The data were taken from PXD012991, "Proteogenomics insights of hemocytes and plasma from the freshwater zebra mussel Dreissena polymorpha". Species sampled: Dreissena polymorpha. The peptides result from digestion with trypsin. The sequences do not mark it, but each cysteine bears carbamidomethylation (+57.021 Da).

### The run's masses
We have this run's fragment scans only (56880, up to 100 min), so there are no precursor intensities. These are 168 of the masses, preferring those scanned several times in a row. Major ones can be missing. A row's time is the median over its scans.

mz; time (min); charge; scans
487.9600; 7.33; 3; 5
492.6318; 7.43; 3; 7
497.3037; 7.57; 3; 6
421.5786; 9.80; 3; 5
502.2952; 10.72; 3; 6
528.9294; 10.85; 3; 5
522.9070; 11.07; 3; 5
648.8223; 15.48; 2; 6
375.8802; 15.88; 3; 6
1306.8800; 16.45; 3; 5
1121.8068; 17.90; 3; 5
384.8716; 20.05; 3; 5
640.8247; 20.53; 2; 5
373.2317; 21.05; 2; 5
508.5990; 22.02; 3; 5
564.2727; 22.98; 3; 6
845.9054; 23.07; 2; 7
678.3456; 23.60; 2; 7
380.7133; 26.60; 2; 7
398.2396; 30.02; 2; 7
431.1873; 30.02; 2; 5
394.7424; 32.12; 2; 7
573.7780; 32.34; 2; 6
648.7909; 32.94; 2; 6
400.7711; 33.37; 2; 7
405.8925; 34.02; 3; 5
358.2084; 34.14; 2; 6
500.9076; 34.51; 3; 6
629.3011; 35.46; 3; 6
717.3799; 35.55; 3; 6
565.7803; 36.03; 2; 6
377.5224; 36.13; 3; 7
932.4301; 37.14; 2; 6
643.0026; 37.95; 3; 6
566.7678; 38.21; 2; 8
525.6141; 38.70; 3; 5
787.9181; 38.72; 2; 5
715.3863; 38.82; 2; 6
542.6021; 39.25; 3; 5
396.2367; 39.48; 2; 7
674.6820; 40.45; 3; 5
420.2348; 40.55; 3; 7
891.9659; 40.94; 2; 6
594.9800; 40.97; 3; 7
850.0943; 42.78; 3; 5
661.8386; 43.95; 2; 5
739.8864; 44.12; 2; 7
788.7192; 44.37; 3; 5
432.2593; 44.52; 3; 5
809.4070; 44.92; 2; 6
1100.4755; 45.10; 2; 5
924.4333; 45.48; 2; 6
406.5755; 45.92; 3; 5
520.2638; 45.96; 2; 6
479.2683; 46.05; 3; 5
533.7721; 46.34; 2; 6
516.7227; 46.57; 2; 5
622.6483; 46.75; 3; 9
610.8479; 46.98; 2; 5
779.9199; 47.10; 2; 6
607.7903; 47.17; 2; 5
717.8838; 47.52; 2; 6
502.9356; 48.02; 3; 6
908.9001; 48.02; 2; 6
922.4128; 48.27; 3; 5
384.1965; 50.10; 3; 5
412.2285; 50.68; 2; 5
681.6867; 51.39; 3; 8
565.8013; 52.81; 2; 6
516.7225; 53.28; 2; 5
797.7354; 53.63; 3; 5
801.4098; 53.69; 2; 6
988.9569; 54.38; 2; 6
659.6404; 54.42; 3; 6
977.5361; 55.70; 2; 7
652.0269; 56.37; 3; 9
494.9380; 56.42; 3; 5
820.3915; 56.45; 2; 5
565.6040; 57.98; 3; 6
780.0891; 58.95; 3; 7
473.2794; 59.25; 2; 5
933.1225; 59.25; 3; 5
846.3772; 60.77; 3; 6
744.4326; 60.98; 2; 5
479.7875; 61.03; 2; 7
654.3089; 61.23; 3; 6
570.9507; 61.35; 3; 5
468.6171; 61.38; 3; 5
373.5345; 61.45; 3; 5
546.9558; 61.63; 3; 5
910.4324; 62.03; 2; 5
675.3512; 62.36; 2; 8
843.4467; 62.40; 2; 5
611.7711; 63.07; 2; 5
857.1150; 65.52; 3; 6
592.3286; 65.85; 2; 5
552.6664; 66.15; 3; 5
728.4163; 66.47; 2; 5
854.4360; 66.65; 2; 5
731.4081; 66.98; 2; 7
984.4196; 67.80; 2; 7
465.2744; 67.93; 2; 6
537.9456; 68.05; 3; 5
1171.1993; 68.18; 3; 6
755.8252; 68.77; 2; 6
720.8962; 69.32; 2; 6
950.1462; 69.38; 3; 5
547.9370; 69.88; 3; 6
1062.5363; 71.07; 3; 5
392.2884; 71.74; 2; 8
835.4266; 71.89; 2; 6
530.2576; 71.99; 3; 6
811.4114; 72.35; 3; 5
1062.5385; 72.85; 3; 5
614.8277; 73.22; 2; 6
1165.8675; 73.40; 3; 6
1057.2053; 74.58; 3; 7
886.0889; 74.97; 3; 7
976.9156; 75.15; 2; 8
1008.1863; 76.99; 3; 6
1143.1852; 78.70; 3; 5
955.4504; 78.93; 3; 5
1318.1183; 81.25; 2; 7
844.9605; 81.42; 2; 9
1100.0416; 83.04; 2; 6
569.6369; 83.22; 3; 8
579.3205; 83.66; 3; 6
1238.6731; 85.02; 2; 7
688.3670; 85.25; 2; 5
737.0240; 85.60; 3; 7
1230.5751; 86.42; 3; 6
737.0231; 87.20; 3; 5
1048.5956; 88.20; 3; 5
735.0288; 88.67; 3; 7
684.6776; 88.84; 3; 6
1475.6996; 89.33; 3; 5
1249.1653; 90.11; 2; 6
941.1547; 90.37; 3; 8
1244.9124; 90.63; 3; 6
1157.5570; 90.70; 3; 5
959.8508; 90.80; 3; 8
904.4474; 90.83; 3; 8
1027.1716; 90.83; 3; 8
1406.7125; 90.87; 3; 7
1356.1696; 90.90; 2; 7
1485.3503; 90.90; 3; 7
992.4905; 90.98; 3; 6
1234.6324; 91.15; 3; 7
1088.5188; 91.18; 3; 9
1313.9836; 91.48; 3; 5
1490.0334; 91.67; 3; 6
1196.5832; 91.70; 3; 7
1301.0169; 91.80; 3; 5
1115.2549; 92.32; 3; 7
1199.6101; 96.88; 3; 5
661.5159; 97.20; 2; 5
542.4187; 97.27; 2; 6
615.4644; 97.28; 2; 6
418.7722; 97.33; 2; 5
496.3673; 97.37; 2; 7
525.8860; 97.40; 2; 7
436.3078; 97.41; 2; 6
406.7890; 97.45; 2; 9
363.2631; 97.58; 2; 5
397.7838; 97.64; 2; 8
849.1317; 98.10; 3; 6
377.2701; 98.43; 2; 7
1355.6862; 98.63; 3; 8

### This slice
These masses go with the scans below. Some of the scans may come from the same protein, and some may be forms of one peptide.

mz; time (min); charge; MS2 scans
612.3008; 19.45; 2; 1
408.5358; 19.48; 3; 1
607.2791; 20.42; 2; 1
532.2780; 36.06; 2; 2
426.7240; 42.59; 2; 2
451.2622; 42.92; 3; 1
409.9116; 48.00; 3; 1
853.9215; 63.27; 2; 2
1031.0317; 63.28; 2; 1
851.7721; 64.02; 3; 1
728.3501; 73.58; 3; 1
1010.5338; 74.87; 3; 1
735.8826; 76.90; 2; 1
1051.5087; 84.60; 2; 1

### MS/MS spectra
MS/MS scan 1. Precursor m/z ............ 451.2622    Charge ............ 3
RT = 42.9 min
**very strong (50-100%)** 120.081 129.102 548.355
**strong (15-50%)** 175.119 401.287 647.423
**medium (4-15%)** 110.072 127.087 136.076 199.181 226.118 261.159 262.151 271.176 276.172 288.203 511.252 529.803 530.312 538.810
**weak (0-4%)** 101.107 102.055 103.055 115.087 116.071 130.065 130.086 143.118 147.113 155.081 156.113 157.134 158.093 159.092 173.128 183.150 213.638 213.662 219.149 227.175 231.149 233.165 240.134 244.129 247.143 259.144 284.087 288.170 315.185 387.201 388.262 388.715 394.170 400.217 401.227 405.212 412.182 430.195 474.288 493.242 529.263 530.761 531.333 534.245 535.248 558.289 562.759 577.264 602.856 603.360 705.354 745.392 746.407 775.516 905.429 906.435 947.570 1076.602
First choice: FKEGDKVFLIR - 99%
Fragment annotation: 120.081 [immonium F], 548.355 [y4], 175.119 [y1], 401.287 [y3], 647.423 [y5], 288.203 [y2], 529.803 [y9-H2O 2+], 199.181 [internal-LI-CO], 276.172 [b2], 271.176 [y2-NH3], 538.810 [y9 2+], 261.159 [internal-FL], 233.165 [internal-FL-CO], 158.093 [y1-NH3], 405.212 [b3], 947.570 [y8], 775.516 [y6], 219.149 [internal-VF-CO], 244.129 [internal-DK], 430.195 [internal-KEGD], 603.360 [y10 2+ iso1], 602.856 [y10 2+], 1076.602 [y9], 577.264 [b5], 705.354 [b6], 474.288 [y8 2+], 259.144 [b2-NH3], 400.217 [internal-GDKV], 531.333 [y4-NH3], 102.055 [immonium E], 388.262 [y6 2+], 247.143 [internal-VF], 101.107 [immonium K], 227.175 [internal-LI], 387.201 [b3-H2O]

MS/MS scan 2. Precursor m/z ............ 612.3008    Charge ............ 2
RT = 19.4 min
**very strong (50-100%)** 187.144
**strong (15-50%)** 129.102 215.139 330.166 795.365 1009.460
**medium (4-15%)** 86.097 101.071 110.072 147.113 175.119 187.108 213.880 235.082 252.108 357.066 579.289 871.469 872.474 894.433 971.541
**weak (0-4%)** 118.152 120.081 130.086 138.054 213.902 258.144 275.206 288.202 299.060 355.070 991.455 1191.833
First choice: TIDVTDCGSKK - 99%
Fragment annotation: 187.144 [a2], 129.102 [y1-H2O], 1009.460 [y9], 795.365 [y7], 330.166 [b3], 215.139 [b2], 579.289 [y5], 894.433 [y8], 86.097 [immonium L/I], 147.113 [y1], 130.086 [y1-NH3], 991.455 [y9-H2O], 275.206 [y2]

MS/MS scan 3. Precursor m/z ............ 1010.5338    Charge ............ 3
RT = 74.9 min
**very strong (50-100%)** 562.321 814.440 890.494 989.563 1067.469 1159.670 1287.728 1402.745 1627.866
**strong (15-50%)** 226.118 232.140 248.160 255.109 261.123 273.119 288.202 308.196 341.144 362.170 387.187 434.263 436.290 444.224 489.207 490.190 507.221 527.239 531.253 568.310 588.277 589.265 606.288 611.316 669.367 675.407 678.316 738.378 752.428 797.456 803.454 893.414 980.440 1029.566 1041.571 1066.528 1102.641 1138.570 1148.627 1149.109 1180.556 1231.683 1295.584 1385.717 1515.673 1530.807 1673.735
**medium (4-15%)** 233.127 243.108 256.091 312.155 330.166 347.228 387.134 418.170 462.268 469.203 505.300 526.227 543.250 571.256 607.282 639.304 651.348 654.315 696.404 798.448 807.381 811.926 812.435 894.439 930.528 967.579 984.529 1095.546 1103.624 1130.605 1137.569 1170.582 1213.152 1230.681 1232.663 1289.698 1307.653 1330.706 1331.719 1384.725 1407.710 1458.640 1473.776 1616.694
First choice: NGTYAVKPPLPYTPGADGAGIVSQIGASVTK - 99%
Fragment annotation: 989.563 [y10], 890.494 [y9], 1627.866 [b16], 1159.670 [y12], 1402.745 [b13], 562.321 [y6], 814.440 [b16 2+], 1287.728 [y14], 341.144 [internal-PGAD], 1041.571 [b10], 255.109 [b3-H2O], 1102.641 [y11], 490.190 [b5-NH3], 434.263 [y4], 675.407 [y7], 507.221 [b5], 273.119 [b3], 1148.627 [y24 2+], 308.196 [internal-PPL], 248.160 [y2], 261.123 [internal-PY], 436.290 [internal-KPPL], 606.288 [b6], 1231.683 [y13 iso1], 589.265 [b6-NH3], 803.454 [y8], 226.118 [internal-PGA], 588.277 [b6-H2O], 489.207 [b5-H2O], 568.310 [internal-PPLPY], 362.170 [internal-PYT], 1385.717 [b13-NH3], 1530.807 [y17], 418.170 [b4-H2O], 1384.725 [b13-H2O], 1230.681 [y13], 256.091 [b3-NH3], 233.127 [internal-PY-CO], 505.300 [y5], 347.228 [y3], 651.348 [b12 2+], 1473.776 [y16], 462.268 [internal-YAVK], 469.203 [internal-PGADGA]

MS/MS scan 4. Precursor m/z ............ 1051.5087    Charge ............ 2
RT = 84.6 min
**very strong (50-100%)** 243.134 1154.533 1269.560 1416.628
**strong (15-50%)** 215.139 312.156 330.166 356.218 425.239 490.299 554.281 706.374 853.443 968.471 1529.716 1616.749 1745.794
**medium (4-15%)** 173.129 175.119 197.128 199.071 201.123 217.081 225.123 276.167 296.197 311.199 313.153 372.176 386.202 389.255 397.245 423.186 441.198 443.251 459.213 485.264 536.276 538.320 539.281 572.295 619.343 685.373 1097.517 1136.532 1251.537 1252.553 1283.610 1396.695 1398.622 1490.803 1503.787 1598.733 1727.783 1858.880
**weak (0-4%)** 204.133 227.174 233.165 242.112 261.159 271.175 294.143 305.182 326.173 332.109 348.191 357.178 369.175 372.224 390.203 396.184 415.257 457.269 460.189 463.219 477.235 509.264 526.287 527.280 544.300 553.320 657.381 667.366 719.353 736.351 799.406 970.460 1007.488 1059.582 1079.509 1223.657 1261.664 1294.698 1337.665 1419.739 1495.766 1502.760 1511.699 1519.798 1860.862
First choice: IEIESLFDGEDFSETLTR isolated at M+1 - 90%
Fragment annotation: 1416.628 [y12], 243.134 [b2], 1154.533 [y10], 1269.560 [y11], 853.443 [y7], 1616.749 [y14], 215.139 [a2], 968.471 [y8], 1529.716 [y13], 312.156 [internal-IES-H2O], 554.281 [b5-H2O], 330.166 [internal-IES], 356.218 [b3], 490.299 [y4], 706.374 [y6], 1745.794 [y15], 572.295 [b5], 175.119 [y1], 1097.517 [y9], 372.176 [internal-EIE], 201.123 [internal-SL], 276.167 [y2], 225.123 [b2-H2O], 485.264 [b4], 389.255 [y3], 1398.622 [y12-H2O], 1136.532 [y10-H2O], 443.251 [internal-IESL], 1858.880 [y16], 217.081 [internal-ES], 1727.783 [y15-H2O], 619.343 [y5], 1251.537 [y11-H2O], 173.129 [internal-SL-CO], 199.071 [internal-ES-H2O], 1598.733 [y14-H2O], 685.373 [b6], 348.191 [internal-SLF], 544.300 [a5], 457.269 [a4], 1511.699 [y13-H2O], 261.159 [internal-LF], 372.224 [y3-NH3], 667.366 [b6-H2O], 233.165 [internal-LF-CO], 463.219 [internal-SLFD], 657.381 [a6], 1079.509 [y9-H2O], 477.235 [internal-ESLF]

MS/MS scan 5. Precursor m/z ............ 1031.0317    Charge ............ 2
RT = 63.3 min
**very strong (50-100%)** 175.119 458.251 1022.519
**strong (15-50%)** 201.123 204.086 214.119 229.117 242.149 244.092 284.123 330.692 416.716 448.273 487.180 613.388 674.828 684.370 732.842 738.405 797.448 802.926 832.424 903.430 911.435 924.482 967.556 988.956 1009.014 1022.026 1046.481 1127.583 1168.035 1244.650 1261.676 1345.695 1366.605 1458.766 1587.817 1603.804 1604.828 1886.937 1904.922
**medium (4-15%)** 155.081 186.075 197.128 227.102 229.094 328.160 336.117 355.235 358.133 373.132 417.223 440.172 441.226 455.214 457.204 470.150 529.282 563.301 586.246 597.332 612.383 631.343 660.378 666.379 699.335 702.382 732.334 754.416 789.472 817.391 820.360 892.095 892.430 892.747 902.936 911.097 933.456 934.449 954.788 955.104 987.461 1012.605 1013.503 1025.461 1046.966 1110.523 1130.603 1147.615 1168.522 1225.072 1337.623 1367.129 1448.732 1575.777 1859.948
First choice: VNNEELTNYGLISRPWR - 99%
Fragment annotation: 1022.519 [parent-NH3 2+], 175.119 [y1], 458.251 [y3], 1345.695 [y11-NH3], 201.123 [internal-IS], 967.556 [y8-NH3], 802.926 [y13 2+], 1022.026 [parent-H2O 2+], 738.405 [y12 2+], 1244.650 [y10-NH3], 924.482 [y15 2+], 1458.766 [y12-NH3], 797.448 [y6-NH3], 1603.804 [b14], 1587.817 [y13-NH3], 214.119 [b2], 244.092 [internal-NE], 1886.937 [b16], 487.180 [internal-NNEE], 1261.676 [y10], 1130.603 [y9-NH3], 586.246 [b5], 328.160 [b3], 373.132 [internal-NEE], 441.226 [y3-NH3], 457.204 [b4], 631.343 [y10 2+], 699.335 [b6], 358.133 [internal-NNE], 440.172 [b4-NH3], 597.332 [y4-NH3], 229.094 [internal-NN]

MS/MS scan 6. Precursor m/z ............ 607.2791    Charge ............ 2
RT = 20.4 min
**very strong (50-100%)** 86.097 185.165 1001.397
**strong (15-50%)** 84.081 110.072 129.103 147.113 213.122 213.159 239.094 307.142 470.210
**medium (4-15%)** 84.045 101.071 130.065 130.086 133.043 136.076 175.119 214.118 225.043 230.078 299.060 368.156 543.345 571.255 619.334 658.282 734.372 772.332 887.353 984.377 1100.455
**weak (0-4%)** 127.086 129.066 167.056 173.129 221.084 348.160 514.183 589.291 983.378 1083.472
First choice: IVNDNSTYCK - 99%
Fragment annotation: 86.097 [immonium L/I], 185.165 [a2], 1001.397 [y8], 129.103 [y1-H2O], 84.081 [immonium K-NH3], 307.142 [y2], 213.159 [b2], 470.210 [y3], 147.113 [y1], 658.282 [y5], 136.076 [immonium Y], 130.086 [y1-NH3], 984.377 [y8-NH3], 887.353 [y7], 772.332 [y6], 230.078 [internal-ND], 571.255 [y4], 214.118 [internal-VN], 1100.455 [y9], 133.043 [immonium C(cam)], 983.378 [y8-H2O]

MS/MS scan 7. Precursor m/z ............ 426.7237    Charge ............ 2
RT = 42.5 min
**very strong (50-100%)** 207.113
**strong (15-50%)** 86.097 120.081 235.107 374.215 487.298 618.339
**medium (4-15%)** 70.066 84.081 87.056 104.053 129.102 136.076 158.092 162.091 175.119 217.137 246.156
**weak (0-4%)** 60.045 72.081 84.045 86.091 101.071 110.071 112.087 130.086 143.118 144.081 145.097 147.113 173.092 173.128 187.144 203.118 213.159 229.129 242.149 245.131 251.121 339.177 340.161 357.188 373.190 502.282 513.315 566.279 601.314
First choice: SFMIQAR - 90%
Fragment annotation: 207.113 [a2], 618.339 [y5], 86.097 [immonium L/I], 487.298 [y4], 120.081 [immonium F], 235.107 [b2], 374.215 [y3], 175.119 [y1], 104.053 [immonium M], 217.137 [internal-MI-CO], 246.156 [y2], 158.092 [y1-NH3], 357.188 [y3-NH3], 101.071 [immonium Q], 373.190 [internal-MIQ], 242.149 [internal-IQ], 60.045 [a1], 229.129 [y2-NH3], 112.087 [immonium R-NH3], 245.131 [internal-MI], 601.314 [y5-NH3], 84.045 [immonium Q-NH3]

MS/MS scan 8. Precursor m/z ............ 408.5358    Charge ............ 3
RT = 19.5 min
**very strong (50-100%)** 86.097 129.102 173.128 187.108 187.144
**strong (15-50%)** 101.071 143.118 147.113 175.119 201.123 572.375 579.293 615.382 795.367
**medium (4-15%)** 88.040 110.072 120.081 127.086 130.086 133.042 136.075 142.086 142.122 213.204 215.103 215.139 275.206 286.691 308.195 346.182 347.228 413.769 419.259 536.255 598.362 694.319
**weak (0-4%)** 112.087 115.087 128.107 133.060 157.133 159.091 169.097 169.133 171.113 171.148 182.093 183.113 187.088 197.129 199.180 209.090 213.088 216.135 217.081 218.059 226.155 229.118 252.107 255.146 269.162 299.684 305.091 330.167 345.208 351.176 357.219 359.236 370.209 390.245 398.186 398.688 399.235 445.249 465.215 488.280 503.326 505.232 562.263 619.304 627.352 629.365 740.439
Same neutral mass as scan 2, at another charge and at about the same time. Recurring here: that scan's b2, b3, y1, y2, y5 and y7.
First choice: TIDVTDCGSKK - 99%
Fragment annotation: 187.144 [a2], 86.097 [immonium L/I], 129.102 [y1-H2O], 795.367 [y7], 579.293 [y5], 147.113 [y1], 130.086 [y1-NH3], 694.319 [y6], 88.040 [immonium D], 215.139 [b2], 419.259 [y4], 275.206 [y2], 133.042 [immonium C(cam)], 345.208 [y3-NH3], 562.263 [y5-NH3], 330.167 [b3], 305.091 [internal-CGS], 197.129 [b2-H2O], 505.232 [y9 2+], 398.186 [y7 2+]

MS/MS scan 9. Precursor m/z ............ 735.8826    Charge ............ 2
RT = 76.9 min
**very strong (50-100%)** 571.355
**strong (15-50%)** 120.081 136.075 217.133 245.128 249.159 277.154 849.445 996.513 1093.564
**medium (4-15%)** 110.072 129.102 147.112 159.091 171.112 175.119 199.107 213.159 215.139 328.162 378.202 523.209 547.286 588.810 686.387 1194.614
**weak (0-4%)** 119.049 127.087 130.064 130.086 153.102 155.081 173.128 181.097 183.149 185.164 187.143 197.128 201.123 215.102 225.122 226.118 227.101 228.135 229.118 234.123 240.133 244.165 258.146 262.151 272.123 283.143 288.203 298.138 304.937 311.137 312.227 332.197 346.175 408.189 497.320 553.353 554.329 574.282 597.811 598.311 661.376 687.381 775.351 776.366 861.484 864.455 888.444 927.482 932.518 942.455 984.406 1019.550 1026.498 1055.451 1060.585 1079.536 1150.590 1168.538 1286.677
First choice: YLTPFYDPSVLR - 99%
Fragment annotation: 571.355 [y5], 249.159 [a2], 1093.564 [y9], 136.075 [immonium Y], 277.154 [b2], 849.445 [y7], 217.133 [internal-PF-CO], 120.081 [immonium F], 996.513 [y8], 245.128 [internal-PF], 175.119 [y1], 686.387 [y6], 547.286 [y9 2+], 1194.614 [y10], 213.159 [internal-VL], 215.139 [internal-LT], 378.202 [b3], 328.162 [internal-TPF-H2O], 171.112 [internal-TP-CO], 588.810 [y10-H2O 2+], 199.107 [internal-TP], 185.164 [internal-VL-CO], 187.143 [internal-LT-CO], 346.175 [internal-TPF], 408.189 [internal-PFY], 598.311 [y10 2+ iso1], 283.143 [internal-FY-CO], 288.203 [y2], 554.329 [y5-NH3], 181.097 [internal-TP-H2O], 597.811 [y10 2+], 311.137 [internal-FY], 197.128 [internal-LT-H2O]

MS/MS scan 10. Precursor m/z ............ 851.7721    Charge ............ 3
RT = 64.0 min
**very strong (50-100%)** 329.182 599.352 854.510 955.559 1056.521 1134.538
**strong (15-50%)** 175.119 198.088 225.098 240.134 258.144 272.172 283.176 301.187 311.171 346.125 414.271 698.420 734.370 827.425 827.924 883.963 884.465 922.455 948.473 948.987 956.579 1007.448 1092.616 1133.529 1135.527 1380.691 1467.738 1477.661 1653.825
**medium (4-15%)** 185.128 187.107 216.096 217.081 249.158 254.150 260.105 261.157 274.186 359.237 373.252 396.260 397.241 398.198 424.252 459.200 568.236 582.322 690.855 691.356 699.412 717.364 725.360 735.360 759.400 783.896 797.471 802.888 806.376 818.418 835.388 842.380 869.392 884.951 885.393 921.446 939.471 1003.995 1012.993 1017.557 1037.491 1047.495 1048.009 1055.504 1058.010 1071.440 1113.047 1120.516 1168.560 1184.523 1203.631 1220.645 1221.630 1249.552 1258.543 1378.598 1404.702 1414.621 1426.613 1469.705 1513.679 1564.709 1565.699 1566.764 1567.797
First choice: IGSAISEELSVSCQHTGVVPEVVR - 99%
Fragment annotation: 599.352 [y5], 955.559 [y9], 854.510 [y8], 329.182 [b4], 1056.521 [y19 2+], 1467.738 [y13], 311.171 [b4-H2O], 1092.616 [y10], 698.420 [y6], 827.924 [y15 2+ iso1], 734.370 [y13 2+], 175.119 [y1], 827.425 [y15 2+], 240.134 [b3-H2O], 301.187 [a4], 198.088 [internal-GSA-H2O], 258.144 [b3], 346.125 [internal-SEE], 884.465 [y16 2+ iso1], 1380.691 [y12], 1653.825 [y15], 883.963 [y16 2+], 948.473 [y17 2+], 783.896 [y14 2+], 1113.047 [y20 2+], 217.081 [internal-SE], 373.252 [y3], 1048.009 [y19-NH3 2+], 216.096 [internal-GSA], 1012.993 [y18 2+], 939.471 [y17-H2O 2+], 691.356 [y12 2+ iso1], 818.418 [y15-H2O 2+], 185.128 [internal-AI], 690.855 [y12 2+], 1203.631 [y11-NH3], 582.322 [y5-NH3], 424.252 [b5-H2O], 187.107 [internal-SV], 274.186 [y2], 1003.995 [y18-H2O 2+], 725.360 [y13-H2O 2+]

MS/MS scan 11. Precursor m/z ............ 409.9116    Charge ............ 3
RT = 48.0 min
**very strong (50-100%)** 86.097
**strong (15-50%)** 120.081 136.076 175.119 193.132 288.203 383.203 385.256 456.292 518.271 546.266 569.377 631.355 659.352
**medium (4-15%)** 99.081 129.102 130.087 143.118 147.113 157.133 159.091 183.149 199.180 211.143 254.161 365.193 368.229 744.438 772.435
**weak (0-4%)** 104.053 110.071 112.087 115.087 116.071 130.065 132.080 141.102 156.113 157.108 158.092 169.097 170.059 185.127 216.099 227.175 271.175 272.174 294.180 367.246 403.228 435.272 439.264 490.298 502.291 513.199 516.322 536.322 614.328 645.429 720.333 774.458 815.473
First choice: RPEYILAPIR - 99%
Fragment annotation: 86.097 [immonium L/I], 546.266 [b4], 385.256 [y3], 569.377 [y5], 659.352 [b5], 456.292 [y4], 175.119 [y1], 383.203 [b3], 631.355 [a5], 288.203 [y2], 193.132 [y3 2+], 518.271 [a4], 136.076 [immonium Y], 368.229 [y3-NH3], 772.435 [b6], 183.149 [internal-PI-CO], 744.438 [a6], 199.180 [internal-IL-CO], 254.161 [b2], 211.143 [internal-PI], 365.193 [b3-H2O], 157.133 [internal-LA-CO], 271.175 [y2-NH3], 141.102 [internal-AP-CO], 158.092 [y1-NH3], 157.108 [y1-H2O], 439.264 [y4-NH3], 112.087 [immonium R-NH3], 185.127 [internal-LA], 227.175 [internal-IL], 367.246 [y3-H2O], 169.097 [internal-AP]

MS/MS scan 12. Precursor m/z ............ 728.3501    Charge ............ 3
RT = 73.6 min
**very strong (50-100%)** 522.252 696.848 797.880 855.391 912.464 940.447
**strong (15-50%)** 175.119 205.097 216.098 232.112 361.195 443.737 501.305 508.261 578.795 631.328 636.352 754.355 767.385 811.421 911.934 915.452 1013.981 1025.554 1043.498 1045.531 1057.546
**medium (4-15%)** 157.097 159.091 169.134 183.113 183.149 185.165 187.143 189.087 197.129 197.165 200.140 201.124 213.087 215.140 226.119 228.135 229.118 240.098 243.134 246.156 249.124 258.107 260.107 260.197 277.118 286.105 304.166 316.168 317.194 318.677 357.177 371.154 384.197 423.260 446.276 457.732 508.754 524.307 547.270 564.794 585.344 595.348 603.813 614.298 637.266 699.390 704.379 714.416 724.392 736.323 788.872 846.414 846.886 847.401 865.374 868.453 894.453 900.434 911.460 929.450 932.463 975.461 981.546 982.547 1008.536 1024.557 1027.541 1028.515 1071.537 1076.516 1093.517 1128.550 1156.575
First choice: GVFGIDSDGELFTVDNRGER - 99%
Fragment annotation: 855.391 [y15 2+], 696.848 [y12 2+], 797.880 [y14 2+], 940.447 [b18 2+], 175.119 [y1], 631.328 [y5], 911.934 [b17 2+], 754.355 [y13 2+], 1013.981 [y18 2+], 316.168 [y5 2+], 614.298 [y5-NH3], 157.097 [b2], 929.450 [y8-NH3], 1076.516 [y9-NH3], 603.813 [y10 2+], 304.166 [b3], 547.270 [y9 2+], 788.872 [y14-H2O 2+]
Probably co-isolated: KLQEHMFEILTSEATYLK, charge 3, m/z 727.71; its peaks: 260.197 [y2], 423.260 [y3], 524.307 [y4], 595.348 [y5], 724.392 [y6], 767.385 [b6], 811.421 [y7], 912.464 [y8], 1025.554 [y9], 1043.498 [b8]

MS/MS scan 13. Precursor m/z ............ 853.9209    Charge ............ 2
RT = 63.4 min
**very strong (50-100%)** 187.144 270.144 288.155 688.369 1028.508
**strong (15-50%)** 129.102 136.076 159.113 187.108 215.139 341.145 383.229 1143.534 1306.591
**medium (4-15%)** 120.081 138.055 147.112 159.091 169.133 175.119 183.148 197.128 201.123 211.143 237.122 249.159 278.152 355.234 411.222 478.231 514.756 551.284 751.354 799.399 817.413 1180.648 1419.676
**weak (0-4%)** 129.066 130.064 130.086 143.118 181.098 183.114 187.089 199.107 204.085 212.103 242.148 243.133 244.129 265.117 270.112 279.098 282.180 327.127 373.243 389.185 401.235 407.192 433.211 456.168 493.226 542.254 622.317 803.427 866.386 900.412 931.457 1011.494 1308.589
First choice: SVTIYDPNEPIAEMK - 99%
Fragment annotation: 1028.508 [y9], 270.144 [b3-H2O], 288.155 [b3], 688.369 [y6], 187.144 [internal-TI-CO], 187.108 [b2], 159.113 [a2], 215.139 [internal-TI], 383.229 [b4-H2O], 1306.591 [y11], 1143.534 [y10], 136.076 [immonium Y], 129.102 [y1-H2O], 341.145 [internal-PNE], 478.231 [y4], 278.152 [y2], 411.222 [internal-EPIA], 514.756 [y9 2+], 147.112 [y1], 183.148 [internal-PI-CO], 197.128 [internal-TI-H2O], 817.413 [y7], 551.284 [internal-PNEPI], 1419.676 [y12], 799.399 [y7-H2O], 201.123 [internal-VT], 211.143 [internal-PI], 407.192 [y3], 373.243 [a4], 401.235 [b4], 456.168 [internal-DPNE], 622.317 [internal-PNEPIA], 389.185 [y3-H2O], 282.180 [internal-PIA], 212.103 [internal-PN], 130.086 [y1-NH3], 931.457 [y8], 493.226 [internal-TIYD], 279.098 [internal-YD], 183.114 [internal-VT-H2O], 327.127 [internal-DPN]

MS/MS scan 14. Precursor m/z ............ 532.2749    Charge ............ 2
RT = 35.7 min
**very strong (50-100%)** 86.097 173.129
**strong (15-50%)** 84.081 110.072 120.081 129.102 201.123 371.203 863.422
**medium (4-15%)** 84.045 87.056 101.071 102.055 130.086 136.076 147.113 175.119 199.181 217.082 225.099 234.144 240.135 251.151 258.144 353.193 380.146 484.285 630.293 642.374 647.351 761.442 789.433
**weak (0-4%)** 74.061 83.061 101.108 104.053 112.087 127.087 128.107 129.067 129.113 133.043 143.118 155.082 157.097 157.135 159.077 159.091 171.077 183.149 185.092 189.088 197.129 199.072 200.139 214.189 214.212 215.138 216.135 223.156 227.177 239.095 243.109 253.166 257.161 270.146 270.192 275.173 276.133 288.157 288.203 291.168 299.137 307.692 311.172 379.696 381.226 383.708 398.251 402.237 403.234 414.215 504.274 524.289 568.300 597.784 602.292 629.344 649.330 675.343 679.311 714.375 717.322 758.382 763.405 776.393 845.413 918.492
First choice: SLSEYLHSK - 99%
Fragment annotation: 173.129 [a2], 86.097 [immonium L/I], 110.072 [immonium H], 129.102 [y1-H2O], 84.081 [immonium K-NH3], 863.422 [y7], 201.123 [b2], 371.203 [y3], 147.113 [y1], 84.045 [immonium E-H2O], 136.076 [immonium Y], 130.086 [y1-NH3], 647.351 [y5], 484.285 [y4], 225.099 [internal-HS], 234.144 [y2], 217.082 [internal-SE], 353.193 [y3-H2O], 380.146 [internal-SEY], 102.055 [immonium E], 251.151 [internal-LH], 845.413 [y7-H2O], 189.088 [internal-SE-CO], 776.393 [y6], 629.344 [y5-H2O], 414.215 [internal-YLH], 758.382 [y6-H2O], 216.135 [y2-H2O], 199.072 [internal-SE-H2O], 270.146 [b3-H2O], 288.157 [b3], 101.108 [immonium K], 379.696 [y6-H2O 2+], 223.156 [internal-LH-CO]

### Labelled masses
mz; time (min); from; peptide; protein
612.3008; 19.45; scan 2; TIDVTDCGSKK; Ferric-chelate reductase 1 (A0A9D3Y9H5)
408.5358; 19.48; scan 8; TIDVTDCGSKK; Ferric-chelate reductase 1 (A0A9D3Y9H5)
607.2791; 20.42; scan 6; IVNDNSTYCK; Nucleolar protein 56 (A0A9D4IVS5)
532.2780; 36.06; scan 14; SLSEYLHSK; Nucleolar protein 56 (A0A9D4IVS5)
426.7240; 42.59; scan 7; SFMIQAR; Ferric-chelate reductase 1 (A0A9D3Y9H5)
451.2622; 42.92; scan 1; FKEGDKVFLIR; Enoyl reductase (ER) domain-containing protein (A0A9D4FQ72)
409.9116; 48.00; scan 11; RPEYILAPIR; Ferric-chelate reductase 1 (A0A9D3Y9H5)
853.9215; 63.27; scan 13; SVTIYDPNEPIAEMK; Ferric-chelate reductase 1 (A0A9D3Y9H5)
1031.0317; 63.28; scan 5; VNNEELTNYGLISRPWR; Ferric-chelate reductase 1 (A0A9D3Y9H5)
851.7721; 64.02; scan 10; IGSAISEELSVSCQHTGVVPEVVR; Nucleolar protein 56 (A0A9D4IVS5)
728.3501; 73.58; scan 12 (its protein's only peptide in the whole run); GVFGIDSDGELFTVDNRGER; Uncharacterized protein (A0A9D4F8L6) (rests on one peptide)
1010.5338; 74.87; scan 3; NGTYAVKPPLPYTPGADGAGIVSQIGASVTK; Enoyl reductase (ER) domain-containing protein (A0A9D4FQ72)
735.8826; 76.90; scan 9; YLTPFYDPSVLR; beta-mannosidase (A0A9D3YNA2)
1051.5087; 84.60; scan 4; IEIESLFDGEDFSETLTR isolated at M+1; Uncharacterized protein (A0A9D4FP92)

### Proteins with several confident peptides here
- Scans 1 and 3: 2 peptides of Enoyl reductase (ER) domain-containing protein (DPMN_156160, A0A9D4FQ72). These scans cover residues 55-96 of its 330 residues.
- Scans 2, 5, 7, 8, 11 and 13: 5 peptides of Ferric-chelate reductase 1 (DPMN_083822, A0A9D3Y9H5). These scans cover residues 84-90, 170-205 and 321-337 of its 479 residues.
- Scans 6, 10 and 14: 3 peptides of Nucleolar protein 56 (DPMN_168281, A0A9D4IVS5). These scans cover residues 103-126, 206-215 and 283-291 of its 538 residues.